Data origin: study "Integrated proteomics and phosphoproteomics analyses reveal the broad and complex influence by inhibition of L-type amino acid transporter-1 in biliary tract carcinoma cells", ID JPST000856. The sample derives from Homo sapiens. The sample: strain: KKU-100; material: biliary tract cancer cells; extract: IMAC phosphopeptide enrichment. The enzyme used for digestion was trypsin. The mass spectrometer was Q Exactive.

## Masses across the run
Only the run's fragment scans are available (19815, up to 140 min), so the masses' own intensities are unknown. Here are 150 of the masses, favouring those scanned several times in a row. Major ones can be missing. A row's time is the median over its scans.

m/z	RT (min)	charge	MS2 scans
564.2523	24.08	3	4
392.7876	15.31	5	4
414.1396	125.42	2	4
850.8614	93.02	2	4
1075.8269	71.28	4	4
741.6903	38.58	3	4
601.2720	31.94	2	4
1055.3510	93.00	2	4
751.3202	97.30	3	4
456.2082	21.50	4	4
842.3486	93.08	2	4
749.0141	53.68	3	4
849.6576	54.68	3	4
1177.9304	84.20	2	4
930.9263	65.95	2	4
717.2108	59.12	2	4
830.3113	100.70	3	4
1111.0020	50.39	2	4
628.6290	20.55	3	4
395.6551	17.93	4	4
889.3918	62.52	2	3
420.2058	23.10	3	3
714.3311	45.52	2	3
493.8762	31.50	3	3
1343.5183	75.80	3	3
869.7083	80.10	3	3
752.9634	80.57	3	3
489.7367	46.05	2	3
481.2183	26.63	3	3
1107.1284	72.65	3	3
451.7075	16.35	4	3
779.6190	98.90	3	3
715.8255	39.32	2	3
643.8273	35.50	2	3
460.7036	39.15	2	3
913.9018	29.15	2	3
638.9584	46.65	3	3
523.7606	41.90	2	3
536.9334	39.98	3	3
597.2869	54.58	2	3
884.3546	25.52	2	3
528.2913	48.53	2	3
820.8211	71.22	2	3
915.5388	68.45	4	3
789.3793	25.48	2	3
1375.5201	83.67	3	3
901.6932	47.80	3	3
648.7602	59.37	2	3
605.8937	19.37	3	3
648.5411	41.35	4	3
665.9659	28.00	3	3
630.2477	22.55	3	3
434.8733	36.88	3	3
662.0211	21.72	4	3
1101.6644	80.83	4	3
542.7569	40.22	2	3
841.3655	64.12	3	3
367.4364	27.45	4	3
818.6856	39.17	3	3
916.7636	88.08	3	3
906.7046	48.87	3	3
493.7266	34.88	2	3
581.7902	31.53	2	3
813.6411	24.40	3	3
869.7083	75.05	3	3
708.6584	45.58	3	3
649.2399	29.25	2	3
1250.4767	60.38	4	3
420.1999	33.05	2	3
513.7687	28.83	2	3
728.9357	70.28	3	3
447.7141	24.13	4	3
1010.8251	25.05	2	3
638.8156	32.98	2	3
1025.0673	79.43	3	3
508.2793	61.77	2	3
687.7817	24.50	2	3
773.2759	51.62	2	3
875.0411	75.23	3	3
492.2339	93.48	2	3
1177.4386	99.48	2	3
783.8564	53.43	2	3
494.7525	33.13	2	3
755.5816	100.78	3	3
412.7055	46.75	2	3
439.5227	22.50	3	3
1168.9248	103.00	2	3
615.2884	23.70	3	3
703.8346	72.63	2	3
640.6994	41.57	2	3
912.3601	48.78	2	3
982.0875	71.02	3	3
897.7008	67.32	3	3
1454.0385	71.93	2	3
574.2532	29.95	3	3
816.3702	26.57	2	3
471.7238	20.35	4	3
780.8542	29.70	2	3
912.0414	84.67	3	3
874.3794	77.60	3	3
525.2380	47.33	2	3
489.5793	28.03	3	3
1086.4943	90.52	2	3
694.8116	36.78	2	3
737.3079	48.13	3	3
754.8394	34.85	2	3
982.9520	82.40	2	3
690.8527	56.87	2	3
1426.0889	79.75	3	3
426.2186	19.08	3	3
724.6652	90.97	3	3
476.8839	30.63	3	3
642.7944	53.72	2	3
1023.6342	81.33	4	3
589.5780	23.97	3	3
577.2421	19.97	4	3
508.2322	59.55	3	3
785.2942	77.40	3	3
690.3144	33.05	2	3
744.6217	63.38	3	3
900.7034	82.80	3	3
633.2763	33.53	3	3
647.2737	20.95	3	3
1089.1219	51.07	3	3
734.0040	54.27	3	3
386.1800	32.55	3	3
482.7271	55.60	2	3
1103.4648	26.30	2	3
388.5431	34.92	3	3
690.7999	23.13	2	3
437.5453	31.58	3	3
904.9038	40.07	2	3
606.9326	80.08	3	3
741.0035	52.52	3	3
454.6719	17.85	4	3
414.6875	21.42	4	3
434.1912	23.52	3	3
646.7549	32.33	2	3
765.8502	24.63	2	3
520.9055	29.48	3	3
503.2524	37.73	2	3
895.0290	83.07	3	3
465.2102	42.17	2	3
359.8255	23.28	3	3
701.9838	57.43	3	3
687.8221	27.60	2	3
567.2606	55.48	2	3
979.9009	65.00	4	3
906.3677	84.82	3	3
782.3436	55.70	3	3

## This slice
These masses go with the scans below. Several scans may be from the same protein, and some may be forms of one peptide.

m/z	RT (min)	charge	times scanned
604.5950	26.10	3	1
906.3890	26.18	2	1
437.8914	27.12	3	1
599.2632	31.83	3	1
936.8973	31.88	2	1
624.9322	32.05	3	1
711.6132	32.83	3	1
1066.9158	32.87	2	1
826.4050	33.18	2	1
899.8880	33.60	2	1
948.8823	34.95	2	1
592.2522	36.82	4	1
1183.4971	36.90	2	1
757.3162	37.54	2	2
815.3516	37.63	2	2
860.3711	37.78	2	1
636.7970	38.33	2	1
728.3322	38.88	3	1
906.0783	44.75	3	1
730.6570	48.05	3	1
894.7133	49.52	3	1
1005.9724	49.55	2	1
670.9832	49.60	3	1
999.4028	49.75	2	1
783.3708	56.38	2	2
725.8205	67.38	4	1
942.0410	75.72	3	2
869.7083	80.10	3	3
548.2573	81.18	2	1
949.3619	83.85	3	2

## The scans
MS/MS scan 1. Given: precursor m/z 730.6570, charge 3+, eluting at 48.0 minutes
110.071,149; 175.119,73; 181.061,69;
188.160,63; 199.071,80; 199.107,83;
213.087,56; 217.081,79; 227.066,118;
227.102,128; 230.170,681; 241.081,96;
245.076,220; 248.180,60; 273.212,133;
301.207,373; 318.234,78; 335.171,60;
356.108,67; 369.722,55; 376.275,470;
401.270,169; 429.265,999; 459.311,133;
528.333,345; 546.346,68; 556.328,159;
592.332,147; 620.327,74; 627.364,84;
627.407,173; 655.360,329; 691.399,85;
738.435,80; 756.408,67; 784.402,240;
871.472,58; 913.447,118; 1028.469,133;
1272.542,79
Peptide call: [TMT6plex]-AQPEEEDEDEVS[Phospho]M[Oxidation]K[TMT6plex] (confidence 0.99)
Peak identities: internal PE-CO 199.107, internal ED-CO 217.081, internal ED-H2O 227.066, internal PE 227.102, tag ion 230.170, internal ED 245.076, a1 273.212, b1 301.207, y1 376.275, a2 401.270, b2 429.265, y2-CH4SO 459.311, y3-H3PO4 592.332, a4 627.364, b4 655.360, y4-H3PO4 691.399, a5 756.408, b5 784.402, b6 913.447, b7 1028.469, b9 1272.542

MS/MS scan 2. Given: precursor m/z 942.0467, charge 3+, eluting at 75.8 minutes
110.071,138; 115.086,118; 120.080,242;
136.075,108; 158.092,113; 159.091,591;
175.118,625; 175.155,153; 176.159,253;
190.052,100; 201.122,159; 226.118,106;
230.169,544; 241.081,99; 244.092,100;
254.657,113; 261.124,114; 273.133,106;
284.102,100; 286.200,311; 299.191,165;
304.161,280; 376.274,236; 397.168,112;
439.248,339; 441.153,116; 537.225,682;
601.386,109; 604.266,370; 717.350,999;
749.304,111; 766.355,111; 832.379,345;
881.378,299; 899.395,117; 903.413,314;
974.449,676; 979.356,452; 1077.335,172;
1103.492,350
Peptide call: [TMT6plex]-S[Phospho]AS[Phospho]PDDDLGSSNWEAADLGNEER (confidence 0.99)
Peak identities: y1-NH3 158.092, imm W 159.091, y1 175.118, tag ion 230.169, internal NE 244.092, y2 304.161, b1 397.168, b3-H3PO4 537.225, y5 604.266, y6 717.350, b5-H3PO4 749.304, y7 832.379, y8 903.413, y9 974.449, b7-H3PO4 979.356, b7 1077.335, y10 1103.492

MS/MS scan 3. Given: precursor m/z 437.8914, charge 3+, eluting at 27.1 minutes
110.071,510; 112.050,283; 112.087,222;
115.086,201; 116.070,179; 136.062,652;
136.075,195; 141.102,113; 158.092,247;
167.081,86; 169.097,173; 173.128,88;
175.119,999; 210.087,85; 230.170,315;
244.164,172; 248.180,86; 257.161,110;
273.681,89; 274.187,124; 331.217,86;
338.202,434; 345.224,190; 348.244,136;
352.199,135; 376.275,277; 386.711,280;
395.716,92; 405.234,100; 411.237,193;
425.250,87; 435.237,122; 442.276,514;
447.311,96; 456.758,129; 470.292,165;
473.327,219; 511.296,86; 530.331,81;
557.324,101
Peptide call: [TMT6plex]-TRSES[Phospho]PAVR (confidence 0.99)
Peak identities: imm R-NH3 112.087, internal PA-CO 141.102, y1-NH3 158.092, internal PA 169.097, y1 175.119, tag ion 230.170, b2(2+) 244.164, y2-NH3 257.161, y2 274.187, b1 331.217, y3 345.224, b4(2+) 352.199, b5-H3PO4(2+) 386.711, p-H3PO4(3+) 405.234, y4-NH3 425.250, b6-H3PO4(2+) 435.237, y4 442.276, b2-NH3 470.292, y5-H3PO4 511.296, b3-NH3 557.324

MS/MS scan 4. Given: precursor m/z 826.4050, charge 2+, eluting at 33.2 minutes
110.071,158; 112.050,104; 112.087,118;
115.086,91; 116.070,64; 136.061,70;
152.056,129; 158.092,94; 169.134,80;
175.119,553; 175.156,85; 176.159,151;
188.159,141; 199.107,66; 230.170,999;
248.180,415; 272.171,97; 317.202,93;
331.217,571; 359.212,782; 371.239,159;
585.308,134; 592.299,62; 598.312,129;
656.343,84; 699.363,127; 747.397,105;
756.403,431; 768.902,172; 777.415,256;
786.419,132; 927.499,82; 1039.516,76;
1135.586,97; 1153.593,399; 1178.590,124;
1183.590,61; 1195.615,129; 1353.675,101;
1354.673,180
Peptide call: [TMT6plex]-EPEAASSRGS[Phospho]PVR (confidence 0.70); [TMT6plex]-EPEAAS[Phospho]SRGSPVR (confidence 0.10); [TMT6plex]-EPEAASS[Phospho]RGSPVR (confidence 0.10)
The doubt is over which residue is modified.
Peak identities, taking the likeliest candidate: imm R-NH3 112.087, y1-NH3 158.092, y1 175.119, tag ion 230.170, a1 331.217, b1 359.212, y3 371.239, b3 585.308, b10-H3PO4(2+) 592.299, y12-H3PO4(2+) 598.312, b4 656.343, p-H3PO4(2+) 777.415, b10-H3PO4 1183.590, y12-H3PO4 1195.615

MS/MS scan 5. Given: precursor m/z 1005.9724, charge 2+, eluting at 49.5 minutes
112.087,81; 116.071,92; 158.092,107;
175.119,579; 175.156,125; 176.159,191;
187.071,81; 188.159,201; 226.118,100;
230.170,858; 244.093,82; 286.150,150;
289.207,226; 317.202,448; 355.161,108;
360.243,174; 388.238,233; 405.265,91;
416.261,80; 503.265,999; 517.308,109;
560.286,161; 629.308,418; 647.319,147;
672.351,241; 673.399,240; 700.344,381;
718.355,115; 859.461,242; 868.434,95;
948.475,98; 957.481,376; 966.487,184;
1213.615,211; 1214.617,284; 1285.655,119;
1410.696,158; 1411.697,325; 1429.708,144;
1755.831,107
Peptide call: [TMT6plex]-SADGS[Phospho]APAGEGEGVTLQR (confidence 0.99)
Peak identities: imm R-NH3 112.087, y1-NH3 158.092, y1 175.119, internal AD 187.071, internal PAG 226.118, tag ion 230.170, internal ADG 244.093, y2-NH3 286.150, a1 289.207, b1 317.202, internal PAGE 355.161, a2 360.243, b2 388.238, y3 416.261, b3 503.265, y4 517.308, b4 560.286, b5-H3PO4 629.308, y6 673.399, b6-H3PO4 700.344, y8 859.461, b8-H3PO4 868.434, y12 1213.615, y12+i 1214.617, y15-H3PO4 1410.696

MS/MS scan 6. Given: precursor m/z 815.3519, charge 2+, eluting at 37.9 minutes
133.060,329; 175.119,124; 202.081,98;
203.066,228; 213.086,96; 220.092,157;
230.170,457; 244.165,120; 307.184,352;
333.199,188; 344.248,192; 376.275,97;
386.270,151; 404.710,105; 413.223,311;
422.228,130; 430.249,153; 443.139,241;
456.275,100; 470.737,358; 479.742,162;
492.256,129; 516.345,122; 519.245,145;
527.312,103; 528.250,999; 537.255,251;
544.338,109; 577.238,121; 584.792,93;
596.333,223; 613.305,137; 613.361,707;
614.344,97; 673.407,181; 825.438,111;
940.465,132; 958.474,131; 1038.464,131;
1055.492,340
Peptide call: [TMT6plex]-RSAS[Phospho]PDDDLGSSN (confidence 0.99)
Peak identities: y1 133.060, y2-H2O 202.081, y2-NH3 203.066, internal PD 213.086, y2 220.092, tag ion 230.170, b1 386.270, b6-H3PO4(2+) 413.223, internal PDDD 443.139, b2-NH3 456.275, b7-H3PO4(2+) 470.737, a3 516.345, b3-NH3 527.312, b8-H3PO4(2+) 528.250, b3 544.338, b8(2+) 577.238, b9-H3PO4(2+) 584.792, b10-H3PO4(2+) 613.305, b4-H3PO4 613.361, b6-H3PO4 825.438, b7-H3PO4 940.465, b8-H3PO4 1055.492

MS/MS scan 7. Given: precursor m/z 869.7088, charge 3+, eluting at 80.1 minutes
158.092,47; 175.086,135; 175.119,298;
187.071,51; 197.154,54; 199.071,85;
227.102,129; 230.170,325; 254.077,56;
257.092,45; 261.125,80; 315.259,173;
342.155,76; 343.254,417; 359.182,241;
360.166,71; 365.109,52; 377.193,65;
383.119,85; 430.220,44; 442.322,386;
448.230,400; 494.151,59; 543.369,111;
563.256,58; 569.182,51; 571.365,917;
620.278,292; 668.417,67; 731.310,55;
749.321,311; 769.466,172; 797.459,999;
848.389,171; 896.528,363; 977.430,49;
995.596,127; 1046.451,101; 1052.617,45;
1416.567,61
Peptide call: unassigned

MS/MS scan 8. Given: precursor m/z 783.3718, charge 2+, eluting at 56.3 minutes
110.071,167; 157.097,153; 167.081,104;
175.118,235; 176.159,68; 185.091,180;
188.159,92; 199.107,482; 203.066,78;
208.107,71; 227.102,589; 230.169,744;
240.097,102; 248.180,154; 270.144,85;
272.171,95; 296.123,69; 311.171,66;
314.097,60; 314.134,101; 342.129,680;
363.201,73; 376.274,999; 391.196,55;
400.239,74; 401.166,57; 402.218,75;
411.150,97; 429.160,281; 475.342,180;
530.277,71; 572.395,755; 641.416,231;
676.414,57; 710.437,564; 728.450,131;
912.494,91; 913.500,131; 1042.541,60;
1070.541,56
Peptide call: unassigned

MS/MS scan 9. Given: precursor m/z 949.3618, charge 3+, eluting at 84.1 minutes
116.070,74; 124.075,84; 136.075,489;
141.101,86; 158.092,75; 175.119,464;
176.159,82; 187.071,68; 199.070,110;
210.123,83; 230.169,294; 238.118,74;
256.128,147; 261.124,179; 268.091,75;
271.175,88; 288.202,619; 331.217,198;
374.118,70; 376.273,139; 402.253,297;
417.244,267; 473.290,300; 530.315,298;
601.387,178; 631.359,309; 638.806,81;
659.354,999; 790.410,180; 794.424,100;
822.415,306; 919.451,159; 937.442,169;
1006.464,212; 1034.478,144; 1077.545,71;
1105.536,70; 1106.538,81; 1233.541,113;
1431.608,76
Peptide call: unknown

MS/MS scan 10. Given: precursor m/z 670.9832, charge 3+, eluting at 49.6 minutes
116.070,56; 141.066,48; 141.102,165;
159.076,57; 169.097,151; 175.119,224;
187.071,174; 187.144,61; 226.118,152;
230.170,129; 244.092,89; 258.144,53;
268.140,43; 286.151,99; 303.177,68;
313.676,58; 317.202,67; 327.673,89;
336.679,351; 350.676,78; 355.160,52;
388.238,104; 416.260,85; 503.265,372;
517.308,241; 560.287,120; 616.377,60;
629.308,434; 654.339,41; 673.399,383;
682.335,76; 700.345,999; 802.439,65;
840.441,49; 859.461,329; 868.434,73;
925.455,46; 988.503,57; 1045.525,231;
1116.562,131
Same neutral mass as scan 5, at another charge and at about the same time. The peaks in common include that scan's b2, b3, b4, y1, y3, y4, y6 and y8.
Peptide call: [TMT6plex]-SADGS[Phospho]APAGEGEGVTLQR (confidence 0.99)
Peak identities: internal AP-CO 141.102, internal AD-CO 159.076, internal AP 169.097, y1 175.119, internal AD 187.071, internal PAG 226.118, tag ion 230.170, internal ADG 244.092, internal GVT 258.144, y2-NH3 286.151, y2 303.177, b1 317.202, internal PAGE 355.160, b2 388.238, y3 416.260, b3 503.265, y4 517.308, b4 560.287, y5 616.377, b5-H3PO4 629.308, y6 673.399, b6-H3PO4 700.345, y7 802.439, y8 859.461, b8-H3PO4 868.434, b9-H3PO4 925.455, y9 988.503, y10 1045.525, y11 1116.562

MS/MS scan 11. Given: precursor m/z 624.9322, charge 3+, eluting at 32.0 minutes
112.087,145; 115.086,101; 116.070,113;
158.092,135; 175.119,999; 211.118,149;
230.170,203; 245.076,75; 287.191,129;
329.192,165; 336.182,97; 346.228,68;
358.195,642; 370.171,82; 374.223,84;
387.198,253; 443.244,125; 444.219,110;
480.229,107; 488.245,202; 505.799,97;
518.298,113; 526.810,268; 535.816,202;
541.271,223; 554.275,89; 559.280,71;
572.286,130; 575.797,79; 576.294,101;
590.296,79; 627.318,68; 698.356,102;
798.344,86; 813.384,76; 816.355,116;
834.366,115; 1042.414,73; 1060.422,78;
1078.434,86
Peptide call: [TMT6plex]-GSS[Phospho]EEDEDARTPDR (confidence 0.98)
Peak identities: imm R-NH3 112.087, y1-NH3 158.092, y1 175.119, tag ion 230.170, internal ED 245.076, b1 287.191, internal ART 329.192, a2 346.228, y6(2+) 358.195, y3-NH3 370.171, b2 374.223, y3 387.198, b3-H3PO4 443.244, internal DART 444.219, y8(2+) 480.229, y4 488.245, b4-H3PO4 572.286, y5-NH3 627.318, y6-NH3 698.356, y7-NH3 813.384, b6-H3PO4 816.355, b8-H3PO4 1060.422

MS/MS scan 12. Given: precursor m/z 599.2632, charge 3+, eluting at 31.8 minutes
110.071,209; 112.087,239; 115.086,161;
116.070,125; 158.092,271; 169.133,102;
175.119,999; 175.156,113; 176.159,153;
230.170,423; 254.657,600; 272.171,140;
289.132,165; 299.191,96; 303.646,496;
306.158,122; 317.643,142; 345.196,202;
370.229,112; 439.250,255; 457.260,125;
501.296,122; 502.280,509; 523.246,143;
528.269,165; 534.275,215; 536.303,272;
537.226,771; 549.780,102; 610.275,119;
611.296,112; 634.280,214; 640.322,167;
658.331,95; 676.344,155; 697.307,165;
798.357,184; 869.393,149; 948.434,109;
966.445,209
Peptide call: [TMT6plex]-DRT[Phospho]S[Phospho]RDSSPVMR (confidence 0.45); [TMT6plex]-DRTS[Phospho]RDSS[Phospho]PVMR (confidence 0.25); [TMT6plex]-DRT[Phospho]SRDSS[Phospho]PVMR (confidence 0.15); [TMT6plex]-DRTS[Phospho]RDS[Phospho]SPVMR (confidence 0.05)
The doubt is over which residue is modified.
Peak identities, taking the likeliest candidate: imm R-NH3 112.087, y1-NH3 158.092, y1 175.119, tag ion 230.170, y2-NH3 289.132, y2 306.158, b1 345.196, b2 501.296, y4 502.280, y6-H2O 658.331, y6 676.344

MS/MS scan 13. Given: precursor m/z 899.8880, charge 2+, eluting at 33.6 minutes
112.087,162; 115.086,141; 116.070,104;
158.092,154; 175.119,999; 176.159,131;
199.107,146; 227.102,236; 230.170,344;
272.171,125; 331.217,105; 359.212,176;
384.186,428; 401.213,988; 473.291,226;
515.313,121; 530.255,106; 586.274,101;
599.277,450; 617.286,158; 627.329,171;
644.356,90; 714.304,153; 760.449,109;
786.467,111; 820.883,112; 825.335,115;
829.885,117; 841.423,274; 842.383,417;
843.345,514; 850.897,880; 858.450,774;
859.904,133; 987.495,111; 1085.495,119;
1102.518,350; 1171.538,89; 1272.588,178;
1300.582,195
Peptide call: [TMT6plex]-EREVDEDS[Phospho]EPER (confidence 0.99)
Peak identities: imm R-NH3 112.087, y1-NH3 158.092, y1 175.119, internal EP-CO 199.107, internal EP 227.102, tag ion 230.170, a1 331.217, b1 359.212, y3-NH3 384.186, y3 401.213, b2 515.313, y4 530.255, b8-H3PO4(2+) 586.274, y5-H3PO4 599.277, b3-NH3 627.329, b3 644.356, y6-H3PO4 714.304, b5-NH3 841.423, y7-H3PO4 843.345, p-H3PO4(2+) 850.897, b5 858.450, b6 987.495, b7-NH3 1085.495, b7 1102.518, b8-H3PO4 1171.538, b9-H3PO4 1300.582

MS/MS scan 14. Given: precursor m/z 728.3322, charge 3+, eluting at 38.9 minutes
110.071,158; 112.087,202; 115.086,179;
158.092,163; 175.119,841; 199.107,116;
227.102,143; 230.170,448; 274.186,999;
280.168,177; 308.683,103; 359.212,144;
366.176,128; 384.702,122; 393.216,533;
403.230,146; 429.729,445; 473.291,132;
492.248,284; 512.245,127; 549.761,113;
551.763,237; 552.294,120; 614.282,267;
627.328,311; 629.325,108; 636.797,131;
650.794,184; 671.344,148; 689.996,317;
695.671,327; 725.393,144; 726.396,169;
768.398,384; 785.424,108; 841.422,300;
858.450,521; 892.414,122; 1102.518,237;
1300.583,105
Against scan 13, the neutral mass is about 384.21 Da heavier. The peaks in common include scan 13's b1, b5, b7 and y1. Moved by the same mass: that scan's y3 to 785.424 (y6 here).
Peptide call: [TMT6plex]-EREVDEDS[Phospho]EPEREVR (confidence 0.99)
Peak identities: imm R-NH3 112.087, y1-NH3 158.092, y1 175.119, internal EP-CO 199.107, internal EP 227.102, tag ion 230.170, y2 274.186, y4(2+) 280.168, b1 359.212, y6-NH3(2+) 384.702, y6(2+) 393.216, y3 403.230, b5(2+) 429.729, y8-H3PO4(2+) 492.248, internal EPER 512.245, y9-H3PO4(2+) 549.761, b7(2+) 551.763, y10-H3PO4(2+) 614.282, b3-NH3 627.328, b9-H3PO4(2+) 650.794, y5-NH3 671.344, p-H3PO4(3+) 695.671, b4-NH3 726.396, y6-NH3 768.398, y6 785.424, b5-NH3 841.422, b5 858.450, b7 1102.518, b9-H3PO4 1300.583

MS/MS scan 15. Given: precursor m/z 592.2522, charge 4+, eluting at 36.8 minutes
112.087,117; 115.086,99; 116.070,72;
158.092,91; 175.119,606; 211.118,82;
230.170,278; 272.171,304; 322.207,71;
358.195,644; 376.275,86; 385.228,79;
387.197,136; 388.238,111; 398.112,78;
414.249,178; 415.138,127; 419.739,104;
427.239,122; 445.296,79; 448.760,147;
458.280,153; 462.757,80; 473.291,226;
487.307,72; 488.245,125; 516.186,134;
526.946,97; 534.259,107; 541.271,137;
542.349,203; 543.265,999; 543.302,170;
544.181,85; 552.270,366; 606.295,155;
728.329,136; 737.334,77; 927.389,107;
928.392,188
Compared with scan 11, the neutral mass is about 493.20 Da heavier. The peaks in common include scan 11's y1, y3, y4 and y6(2+).
Peptide call: [TMT6plex]-ASVRGS[Phospho]S[Phospho]EEDEDARTPDR (confidence 0.80); [TMT6plex]-ASVRGS[Phospho]SEEDEDART[Phospho]PDR (confidence 0.05)
The doubt is over which residue is modified.
Peak identities, taking the likeliest candidate: imm R-NH3 112.087, y1-NH3 158.092, y1 175.119, tag ion 230.170, b4(2+) 322.207, y6(2+) 358.195, b6-H3PO4(2+) 385.228, y3 387.197, b2 388.238, b3 487.307, y4 488.245

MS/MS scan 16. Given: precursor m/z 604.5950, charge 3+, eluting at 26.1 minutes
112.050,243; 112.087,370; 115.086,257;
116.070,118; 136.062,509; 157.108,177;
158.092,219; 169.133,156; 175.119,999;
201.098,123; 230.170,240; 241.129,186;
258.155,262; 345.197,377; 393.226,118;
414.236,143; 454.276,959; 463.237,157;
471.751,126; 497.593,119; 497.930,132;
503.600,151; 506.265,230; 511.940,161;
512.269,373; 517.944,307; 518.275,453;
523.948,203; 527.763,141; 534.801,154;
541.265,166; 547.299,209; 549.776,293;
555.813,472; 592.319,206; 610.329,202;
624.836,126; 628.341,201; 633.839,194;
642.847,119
Peptide call: [TMT6plex]-DRT[Phospho]SRDSS[Phospho]PVM[Oxidation]R (confidence 0.40); [TMT6plex]-DRTS[Phospho]RDSS[Phospho]PVM[Oxidation]R (confidence 0.30); [TMT6plex]-DRT[Phospho]SRDS[Phospho]SPVM[Oxidation]R (confidence 0.05); [TMT6plex]-DRTS[Phospho]RDS[Phospho]SPVM[Oxidation]R (confidence 0.05); other (confidence 0.20)
The doubt is over which residue is modified.
Peak identities, taking the likeliest candidate: imm R-NH3 112.087, y1-H2O 157.108, y1-NH3 158.092, y1 175.119, tag ion 230.170, y2-CH4SO 258.155, b1 345.197, b5-H3PO4(2+) 414.236, y4-CH4SO 454.276, b6-H3PO4(2+) 471.751, y4 518.275

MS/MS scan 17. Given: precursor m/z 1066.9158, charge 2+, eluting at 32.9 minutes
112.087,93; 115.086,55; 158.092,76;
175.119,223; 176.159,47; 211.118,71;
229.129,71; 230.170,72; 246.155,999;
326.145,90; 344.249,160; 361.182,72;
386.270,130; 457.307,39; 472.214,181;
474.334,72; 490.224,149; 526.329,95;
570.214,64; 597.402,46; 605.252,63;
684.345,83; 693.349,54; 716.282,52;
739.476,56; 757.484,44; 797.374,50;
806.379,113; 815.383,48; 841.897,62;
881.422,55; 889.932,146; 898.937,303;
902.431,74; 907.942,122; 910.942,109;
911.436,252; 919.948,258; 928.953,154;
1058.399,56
Peptide call: [TMT6plex]-RAS[Phospho]VRGS[Phospho]S[Phospho]EEDEDAR (confidence 0.90)
Peak identities: imm R-NH3 112.087, y1-NH3 158.092, y1 175.119, y2-NH3 229.129, tag ion 230.170, y2 246.155, y3 361.182, b1 386.270, b2 457.307, y4-H2O 472.214, y4 490.224, b3-H3PO4 526.329, y5 605.252, y6-H2O 716.282, p-NH3(2+) 1058.399

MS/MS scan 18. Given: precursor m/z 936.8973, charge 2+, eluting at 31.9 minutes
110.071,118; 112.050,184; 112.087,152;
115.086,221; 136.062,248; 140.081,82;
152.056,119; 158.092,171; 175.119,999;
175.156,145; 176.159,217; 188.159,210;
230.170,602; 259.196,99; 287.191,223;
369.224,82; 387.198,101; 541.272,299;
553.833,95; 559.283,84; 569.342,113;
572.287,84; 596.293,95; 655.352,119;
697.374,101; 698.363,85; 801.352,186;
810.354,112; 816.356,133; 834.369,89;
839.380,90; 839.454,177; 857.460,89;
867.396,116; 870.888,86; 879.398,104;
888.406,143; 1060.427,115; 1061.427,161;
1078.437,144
The same neutral mass as scan 11, in a different charge state and at about the same time. A modification may sit on another residue here, which would move the fragments between the two sites. Recurring here: scan 11's b1, y1 and y3.
Peptide call: [TMT6plex]-GSSEEDEDART[Phospho]PDR (confidence 0.90)
Peak identities: imm R-NH3 112.087, y1-NH3 158.092, y1 175.119, tag ion 230.170, a1 259.196, b1 287.191, y3 387.198, b4-H2O 572.287, y6-H3PO4 697.374, b6-H2O 816.356, b6 834.369, b8-H2O 1060.427, b8 1078.437

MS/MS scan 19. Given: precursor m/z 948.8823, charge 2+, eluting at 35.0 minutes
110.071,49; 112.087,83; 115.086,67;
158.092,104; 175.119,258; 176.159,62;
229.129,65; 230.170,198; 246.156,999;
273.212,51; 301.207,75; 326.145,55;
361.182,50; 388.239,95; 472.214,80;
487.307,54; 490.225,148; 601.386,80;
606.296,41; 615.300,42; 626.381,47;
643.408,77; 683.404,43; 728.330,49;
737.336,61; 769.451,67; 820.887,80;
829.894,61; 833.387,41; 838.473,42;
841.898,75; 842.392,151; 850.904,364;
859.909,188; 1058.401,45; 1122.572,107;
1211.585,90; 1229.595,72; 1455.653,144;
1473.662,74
Against scan 17, this peptide measures about 236.07 Da lighter. Shared peaks include scan 17's y1, y2, y3 and y4.
Peptide call: [TMT6plex]-ASVRGS[Phospho]S[Phospho]EEDEDAR (confidence 0.99)
Peak identities: imm R-NH3 112.087, y1-NH3 158.092, y1 175.119, y2-NH3 229.129, tag ion 230.170, y2 246.156, a1 273.212, b1 301.207, y3 361.182, b2 388.239, y4-H2O 472.214, b3 487.307, y4 490.225, b4-NH3 626.381, b4 643.408, b5-NH3 683.404, b6-H3PO4 769.451

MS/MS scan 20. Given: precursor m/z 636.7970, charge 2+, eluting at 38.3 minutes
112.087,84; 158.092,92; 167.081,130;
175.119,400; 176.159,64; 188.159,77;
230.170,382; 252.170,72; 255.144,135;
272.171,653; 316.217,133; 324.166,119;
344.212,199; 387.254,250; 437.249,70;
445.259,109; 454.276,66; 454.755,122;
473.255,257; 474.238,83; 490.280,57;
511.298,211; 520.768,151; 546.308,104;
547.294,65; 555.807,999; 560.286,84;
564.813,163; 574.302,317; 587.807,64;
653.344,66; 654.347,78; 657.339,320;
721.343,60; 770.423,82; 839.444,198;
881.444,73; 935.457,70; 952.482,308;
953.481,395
Peptide call: [TMT6plex]-NETM[Oxidation]LS[Phospho]PR (confidence 0.99)
Peak identities: imm R-NH3 112.087, y1-NH3 158.092, y1 175.119, tag ion 230.170, y2-NH3 255.144, y2 272.171, a1 316.217, b1 344.212, a2 445.259, y4-H3PO4 454.276, b2 473.255, a3 546.308, b3 574.302, p-H3PO4(2+) 587.807, b4-CH4SO 657.339, b4 721.343, b5-CH4SO 770.423

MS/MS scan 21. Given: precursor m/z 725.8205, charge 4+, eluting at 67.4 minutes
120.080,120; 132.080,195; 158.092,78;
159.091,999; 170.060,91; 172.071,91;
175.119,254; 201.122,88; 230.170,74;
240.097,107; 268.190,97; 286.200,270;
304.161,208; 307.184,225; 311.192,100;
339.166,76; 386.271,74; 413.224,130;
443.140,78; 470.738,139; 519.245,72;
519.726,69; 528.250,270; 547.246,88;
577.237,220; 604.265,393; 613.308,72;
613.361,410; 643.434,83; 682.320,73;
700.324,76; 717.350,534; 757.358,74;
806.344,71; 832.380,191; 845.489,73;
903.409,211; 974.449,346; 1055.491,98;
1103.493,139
Against scan 2, this peptide measures about 76.13 Da heavier. The peaks in common include that scan's y1, y2, y5, y6, y7, y8, y9 and y10.
Peptide call: [TMT6plex]-RSAS[Phospho]PDDDLGSSNWEAADLGNEER (confidence 0.85); [TMT6plex]-RS[Phospho]ASPDDDLGSSNWEAADLGNEER (confidence 0.10)
The doubt is over which residue is modified.
Peak identities, taking the likeliest candidate: y1-NH3 158.092, imm W 159.091, internal GN 172.071, y1 175.119, tag ion 230.170, y2 304.161, b4-H3PO4(2+) 307.184, b1 386.271, b6-H3PO4(2+) 413.224, internal PDDD 443.140, b7-H3PO4(2+) 470.738, b7(2+) 519.726, b8-H3PO4(2+) 528.250, y4 547.246, b8(2+) 577.237, y5 604.265, b10-H3PO4(2+) 613.308, b4-H3PO4 613.361, y6-NH3 700.324, y6 717.350, b13-H3PO4(2+) 757.358, b13(2+) 806.344, y7 832.380, y8 903.409, y9 974.449, b8-H3PO4 1055.491, y10 1103.493

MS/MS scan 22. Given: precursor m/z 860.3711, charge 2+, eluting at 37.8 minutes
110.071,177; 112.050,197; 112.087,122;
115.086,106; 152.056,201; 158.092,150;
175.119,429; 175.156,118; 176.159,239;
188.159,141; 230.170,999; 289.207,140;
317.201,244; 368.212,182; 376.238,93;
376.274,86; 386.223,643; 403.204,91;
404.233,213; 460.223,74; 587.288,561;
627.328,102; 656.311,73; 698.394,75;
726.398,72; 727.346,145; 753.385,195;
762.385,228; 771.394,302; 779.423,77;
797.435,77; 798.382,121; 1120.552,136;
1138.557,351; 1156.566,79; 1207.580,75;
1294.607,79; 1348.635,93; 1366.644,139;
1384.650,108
Peptide call: [TMT6plex]-SS[Phospho]PGSVAAS[Phospho]PSGGGGR (confidence 0.80); [TMT6plex]-SSPGS[Phospho]VAAS[Phospho]PSGGGGR (confidence 0.20)
The doubt is over which residue is modified.
Peak identities, taking the likeliest candidate: imm R-NH3 112.087, y1-NH3 158.092, y1 175.119, tag ion 230.170, a1 289.207, b1 317.201, b2-H3PO4 386.223, y5 403.204, y7 587.288, b5-H3PO4 627.328, y8-H3PO4 656.311, b6-H3PO4 726.398, y9-H3PO4 727.346, b7-H3PO4 797.435, y10-H3PO4 798.382, y14-H3PO4 1138.557

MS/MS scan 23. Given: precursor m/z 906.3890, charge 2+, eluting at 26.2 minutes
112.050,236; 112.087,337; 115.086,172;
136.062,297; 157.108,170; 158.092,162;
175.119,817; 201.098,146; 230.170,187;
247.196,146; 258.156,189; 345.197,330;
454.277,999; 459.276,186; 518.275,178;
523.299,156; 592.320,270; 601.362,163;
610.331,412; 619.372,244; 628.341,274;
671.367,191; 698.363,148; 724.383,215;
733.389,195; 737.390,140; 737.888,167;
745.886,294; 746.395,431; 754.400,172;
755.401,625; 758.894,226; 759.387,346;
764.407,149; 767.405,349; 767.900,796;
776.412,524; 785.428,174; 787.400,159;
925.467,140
Peptide call: [TMT6plex]-DRTSRDS[Phospho]S[Phospho]PVM[Oxidation]R (confidence 0.45); [TMT6plex]-DRTS[Phospho]RDSS[Phospho]PVM[Oxidation]R (confidence 0.20); [TMT6plex]-DRT[Phospho]SRDSS[Phospho]PVM[Oxidation]R (confidence 0.10); [TMT6plex]-DRTS[Phospho]RDS[Phospho]SPVM[Oxidation]R (confidence 0.05); other (confidence 0.20)
The doubt is over which residue is modified.
Peak identities, taking the likeliest candidate: imm R-NH3 112.087, y1-H2O 157.108, y1-NH3 158.092, y1 175.119, tag ion 230.170, y2-CH4SO 258.156, b1 345.197, y4-CH4SO 454.277, y4 518.275, b4-H2O 671.367

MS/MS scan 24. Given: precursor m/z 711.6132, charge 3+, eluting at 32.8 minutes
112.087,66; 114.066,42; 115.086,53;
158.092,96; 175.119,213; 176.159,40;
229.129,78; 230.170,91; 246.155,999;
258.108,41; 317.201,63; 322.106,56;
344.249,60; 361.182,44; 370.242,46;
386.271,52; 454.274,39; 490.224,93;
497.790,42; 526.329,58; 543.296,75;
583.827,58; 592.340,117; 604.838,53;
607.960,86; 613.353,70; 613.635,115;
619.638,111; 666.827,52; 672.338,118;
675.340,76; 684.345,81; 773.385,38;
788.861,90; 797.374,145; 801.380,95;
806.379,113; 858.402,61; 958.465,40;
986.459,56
Same neutral mass as scan 17, at another charge and at about the same time. The peaks in common include scan 17's b1, y1, y2, y3 and y4.
Peptide call: [TMT6plex]-RAS[Phospho]VRGS[Phospho]S[Phospho]EEDEDAR (confidence 0.80); other (confidence 0.20)
Peak identities: imm R-NH3 112.087, y1-NH3 158.092, y1 175.119, y2-NH3 229.129, tag ion 230.170, y2 246.155, y3 361.182, b1 386.271, y4 490.224, b3-H3PO4 526.329

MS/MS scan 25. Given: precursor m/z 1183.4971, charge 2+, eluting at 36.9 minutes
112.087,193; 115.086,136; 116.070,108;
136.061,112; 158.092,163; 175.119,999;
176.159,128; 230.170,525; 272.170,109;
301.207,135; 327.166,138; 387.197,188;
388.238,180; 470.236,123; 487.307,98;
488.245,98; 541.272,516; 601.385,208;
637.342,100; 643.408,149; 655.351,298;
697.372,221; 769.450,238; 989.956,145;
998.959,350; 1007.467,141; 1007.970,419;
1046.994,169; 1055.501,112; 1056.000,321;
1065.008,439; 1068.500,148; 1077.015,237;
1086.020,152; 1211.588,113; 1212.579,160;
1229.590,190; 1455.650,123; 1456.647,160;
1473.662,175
Relative to scan 19, this peptide measures about 469.23 Da heavier. The peaks in common include scan 19's b1, b2, b3, b4 and y1.
Peptide call: [TMT6plex]-ASVRGSS[Phospho]EEDEDART[Phospho]PDR (confidence 0.55); [TMT6plex]-ASVRGS[Phospho]SEEDEDART[Phospho]PDR (confidence 0.45)
The doubt is over which residue is modified.
Peak identities, taking the likeliest candidate: imm R-NH3 112.087, y1-NH3 158.092, y1 175.119, tag ion 230.170, b1 301.207, y3 387.197, b2 388.238, y4-H3PO4 470.236, b3 487.307, b4 643.408, y6-H3PO4 697.372, b6-H2O 769.450, b10-H3PO4 1229.590, b12-H3PO4 1473.662

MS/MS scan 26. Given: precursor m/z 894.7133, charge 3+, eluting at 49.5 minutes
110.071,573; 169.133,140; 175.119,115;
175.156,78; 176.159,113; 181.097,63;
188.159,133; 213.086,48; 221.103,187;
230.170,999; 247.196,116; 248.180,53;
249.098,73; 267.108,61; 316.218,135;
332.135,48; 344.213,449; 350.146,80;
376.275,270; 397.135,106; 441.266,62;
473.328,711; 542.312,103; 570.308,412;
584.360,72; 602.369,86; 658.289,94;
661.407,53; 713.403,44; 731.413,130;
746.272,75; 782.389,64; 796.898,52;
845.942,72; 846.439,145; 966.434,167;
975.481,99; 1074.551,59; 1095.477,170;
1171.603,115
Peptide call: [TMT6plex]-NPEPDS[Phospho]DEHT[Phospho]PVEDEEPK[TMT6plex] (confidence 0.99)
Peak identities: imm H 110.071, internal PD 213.086, tag ion 230.170, internal EH-H2O 249.098, internal EH 267.108, a1 316.218, b1 344.213, y1 376.275, b2 441.266, y2 473.328, a3 542.312, b3 570.308, y3-H2O 584.360, y3 602.369, y4-H2O 713.403, y4 731.413, b5 782.389, y5 846.439, b7-H3PO4 966.434, y6 975.481, y7 1074.551, b8-H3PO4 1095.477, y8 1171.603

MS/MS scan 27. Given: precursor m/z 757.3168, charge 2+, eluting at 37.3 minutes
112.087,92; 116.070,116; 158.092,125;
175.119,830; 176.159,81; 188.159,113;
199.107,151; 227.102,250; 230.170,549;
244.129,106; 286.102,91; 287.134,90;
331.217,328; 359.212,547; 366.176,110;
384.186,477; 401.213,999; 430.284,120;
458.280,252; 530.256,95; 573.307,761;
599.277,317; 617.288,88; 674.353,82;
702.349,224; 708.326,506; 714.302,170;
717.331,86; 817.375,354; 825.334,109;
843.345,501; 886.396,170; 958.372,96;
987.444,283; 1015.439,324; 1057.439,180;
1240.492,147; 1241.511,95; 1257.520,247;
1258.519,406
Relative to scan 13, the neutral mass is about 285.14 Da lighter. Shared peaks include scan 13's b1, y1, y3 and y4. Moved by the same mass: that scan's b5 to 573.307 (b3 here), b6 to 702.349 (b4 here), b7 to 817.375 (b5 here).
Peptide call: [TMT6plex]-EVDEDS[Phospho]EPER (confidence 0.99)
Peak identities: imm R-NH3 112.087, y1-NH3 158.092, y1 175.119, internal EP-CO 199.107, internal EP 227.102, tag ion 230.170, y2-NH3 287.134, a1 331.217, b1 359.212, y3-NH3 384.186, y3 401.213, a2 430.284, b2 458.280, y4 530.256, b3 573.307, y5-H3PO4 599.277, a4 674.353, b4 702.349, p-H3PO4(2+) 708.326, y6-H3PO4 714.302, b5 817.375, y7-H3PO4 843.345, b6-H3PO4 886.396, y8-H3PO4 958.372, b7-H3PO4 1015.439, y9-H3PO4 1057.439

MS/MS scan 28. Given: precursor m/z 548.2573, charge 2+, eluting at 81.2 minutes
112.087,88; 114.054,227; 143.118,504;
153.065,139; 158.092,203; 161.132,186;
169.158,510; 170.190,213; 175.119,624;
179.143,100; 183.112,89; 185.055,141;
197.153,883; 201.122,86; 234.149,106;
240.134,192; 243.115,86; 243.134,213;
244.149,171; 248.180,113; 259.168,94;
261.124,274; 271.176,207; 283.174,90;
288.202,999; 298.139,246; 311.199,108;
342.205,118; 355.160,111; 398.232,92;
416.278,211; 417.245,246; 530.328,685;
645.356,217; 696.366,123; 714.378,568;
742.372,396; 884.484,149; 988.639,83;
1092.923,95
Peptide call: [Acetyl]-AGLS[Phospho]DLELR (confidence 0.99)
Peak identities: imm R-NH3 112.087, b1 114.054, b2-H2O 153.065, y1-NH3 158.092, y1 175.119, internal LE 243.134, y2-NH3 271.176, y2 288.202, y3 417.245, y4 530.328, y5 645.356, y6-H3PO4 714.378, y8-H3PO4 884.484

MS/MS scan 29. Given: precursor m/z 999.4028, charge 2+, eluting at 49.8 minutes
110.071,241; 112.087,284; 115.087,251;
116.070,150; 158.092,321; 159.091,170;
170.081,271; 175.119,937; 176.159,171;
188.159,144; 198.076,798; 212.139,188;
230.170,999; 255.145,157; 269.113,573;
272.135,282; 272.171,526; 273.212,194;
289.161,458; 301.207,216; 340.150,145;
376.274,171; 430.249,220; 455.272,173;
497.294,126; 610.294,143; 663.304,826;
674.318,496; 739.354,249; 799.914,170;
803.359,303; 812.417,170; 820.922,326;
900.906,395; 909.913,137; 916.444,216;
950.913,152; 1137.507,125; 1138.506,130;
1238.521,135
Peptide call: no confident match

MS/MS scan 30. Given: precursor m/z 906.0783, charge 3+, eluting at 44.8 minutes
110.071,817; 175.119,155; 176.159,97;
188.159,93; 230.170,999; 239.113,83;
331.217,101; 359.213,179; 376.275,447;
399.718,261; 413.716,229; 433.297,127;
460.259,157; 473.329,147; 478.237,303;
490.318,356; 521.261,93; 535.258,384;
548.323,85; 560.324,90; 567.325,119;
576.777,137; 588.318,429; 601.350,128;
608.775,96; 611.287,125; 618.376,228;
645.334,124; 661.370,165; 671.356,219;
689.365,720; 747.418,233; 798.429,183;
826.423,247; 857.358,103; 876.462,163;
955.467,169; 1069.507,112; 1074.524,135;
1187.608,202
Peptide call: [TMT6plex]-ETQTHENM[Oxidation]SQLS[Phospho]EEEQNK[TMT6plex] (confidence 0.98)
Peak identities: imm H 110.071, tag ion 230.170, internal TH 239.113, a1 331.217, b1 359.213, y1 376.275, b5(2+) 413.716, b2 460.259, b6(2+) 478.237, y2 490.318, b7(2+) 535.258, a3 560.324, b3 588.318, y3-NH3 601.350, b8(2+) 608.775, y3 618.376, a4 661.370, b4-H2O 671.356, b4 689.365, y4 747.418, a5 798.429, b5 826.423, y5 876.462, b6 955.467, b7 1069.507, y7-H3PO4 1074.524, y8-H3PO4 1187.608

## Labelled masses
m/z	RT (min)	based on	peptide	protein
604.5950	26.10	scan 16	[TMT6plex]-DRT[Phospho]SRDSS[Phospho]PVM[Oxidation]R (site uncertain)	RBL2
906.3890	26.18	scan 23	[TMT6plex]-DRTSRDS[Phospho]S[Phospho]PVM[Oxidation]R (site uncertain)	RBL2
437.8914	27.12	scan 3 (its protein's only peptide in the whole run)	[TMT6plex]-TRSES[Phospho]PAVR	DNMT3B (rests on one peptide)
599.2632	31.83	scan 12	[TMT6plex]-DRT[Phospho]S[Phospho]RDSSPVMR (site uncertain)	RBL2
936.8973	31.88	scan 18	[TMT6plex]-GSSEEDEDART[Phospho]PDR	LEMD2
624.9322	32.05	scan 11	[TMT6plex]-GSS[Phospho]EEDEDARTPDR	LEMD2
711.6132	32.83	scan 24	[TMT6plex]-RAS[Phospho]VRGS[Phospho]S[Phospho]EEDEDAR (uncertain)	LEMD2, if the peptide is right
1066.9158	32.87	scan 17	[TMT6plex]-RAS[Phospho]VRGS[Phospho]S[Phospho]EEDEDAR	LEMD2
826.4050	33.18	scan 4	[TMT6plex]-EPEAASSRGS[Phospho]PVR (site uncertain)	USP39
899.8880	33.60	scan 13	[TMT6plex]-EREVDEDS[Phospho]EPER	USP39
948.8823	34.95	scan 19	[TMT6plex]-ASVRGS[Phospho]S[Phospho]EEDEDAR	LEMD2
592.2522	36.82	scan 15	[TMT6plex]-ASVRGS[Phospho]S[Phospho]EEDEDARTPDR (site uncertain)	LEMD2
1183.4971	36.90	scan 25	[TMT6plex]-ASVRGSS[Phospho]EEDEDART[Phospho]PDR (site uncertain)	LEMD2
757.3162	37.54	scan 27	[TMT6plex]-EVDEDS[Phospho]EPER	USP39
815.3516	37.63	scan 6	[TMT6plex]-RSAS[Phospho]PDDDLGSSN	SMAP
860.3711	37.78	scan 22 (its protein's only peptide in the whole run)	[TMT6plex]-SS[Phospho]PGSVAAS[Phospho]PSGGGGR (site uncertain)	OSBPL10 (rests on one peptide)
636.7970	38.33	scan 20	[TMT6plex]-NETM[Oxidation]LS[Phospho]PR	RBL2
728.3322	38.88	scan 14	[TMT6plex]-EREVDEDS[Phospho]EPEREVR	USP39
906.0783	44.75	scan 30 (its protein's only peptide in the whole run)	[TMT6plex]-ETQTHENM[Oxidation]SQLS[Phospho]EEEQNK[TMT6plex]	SLC4A1AP (rests on one peptide)
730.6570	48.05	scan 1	[TMT6plex]-AQPEEEDEDEVS[Phospho]M[Oxidation]K[TMT6plex]	FKBP15
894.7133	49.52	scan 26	[TMT6plex]-NPEPDS[Phospho]DEHT[Phospho]PVEDEEPK[TMT6plex]	NKAP
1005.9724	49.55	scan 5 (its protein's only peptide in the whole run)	[TMT6plex]-SADGS[Phospho]APAGEGEGVTLQR	SLC7A5 (rests on one peptide)
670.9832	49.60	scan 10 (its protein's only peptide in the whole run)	[TMT6plex]-SADGS[Phospho]APAGEGEGVTLQR	SLC7A5 (rests on one peptide)
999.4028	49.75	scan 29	unassigned	-
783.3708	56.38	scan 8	unassigned	-
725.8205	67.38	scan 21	[TMT6plex]-RSAS[Phospho]PDDDLGSSNWEAADLGNEER (site uncertain)	SMAP
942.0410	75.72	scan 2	[TMT6plex]-S[Phospho]AS[Phospho]PDDDLGSSNWEAADLGNEER	SMAP
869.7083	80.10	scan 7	unassigned	-
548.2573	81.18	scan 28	[Acetyl]-AGLS[Phospho]DLELR	LEMD2
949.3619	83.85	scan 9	unassigned	-

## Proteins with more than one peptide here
- Scans 2, 6 and 21: 3 peptides of Small acidic protein (SMAP, O00193). These scans cover residues 14-37 of its 183 residues.
- Scans 4, 13, 14 and 27: 4 peptides of Ubiquitin carboxyl-terminal hydrolase 39 (USP39, Q53GS9). These scans cover residues 37-49 and 75-89 of its 565 residues.
- Scans 11, 15, 17, 18, 19, 25 and 28: 5 peptides of LEM domain-containing protein 2 (LEMD2, Q8NC56). These scans cover residues 2-10 and 132-150 of its 503 residues. Scan 24 may belong here too.
- Scans 12, 16, 20 and 23: 2 peptides of Retinoblastoma-like protein 2 (RBL2, Q08999). These scans cover residues 959-970 and 1063-1070 of its 1139 residues.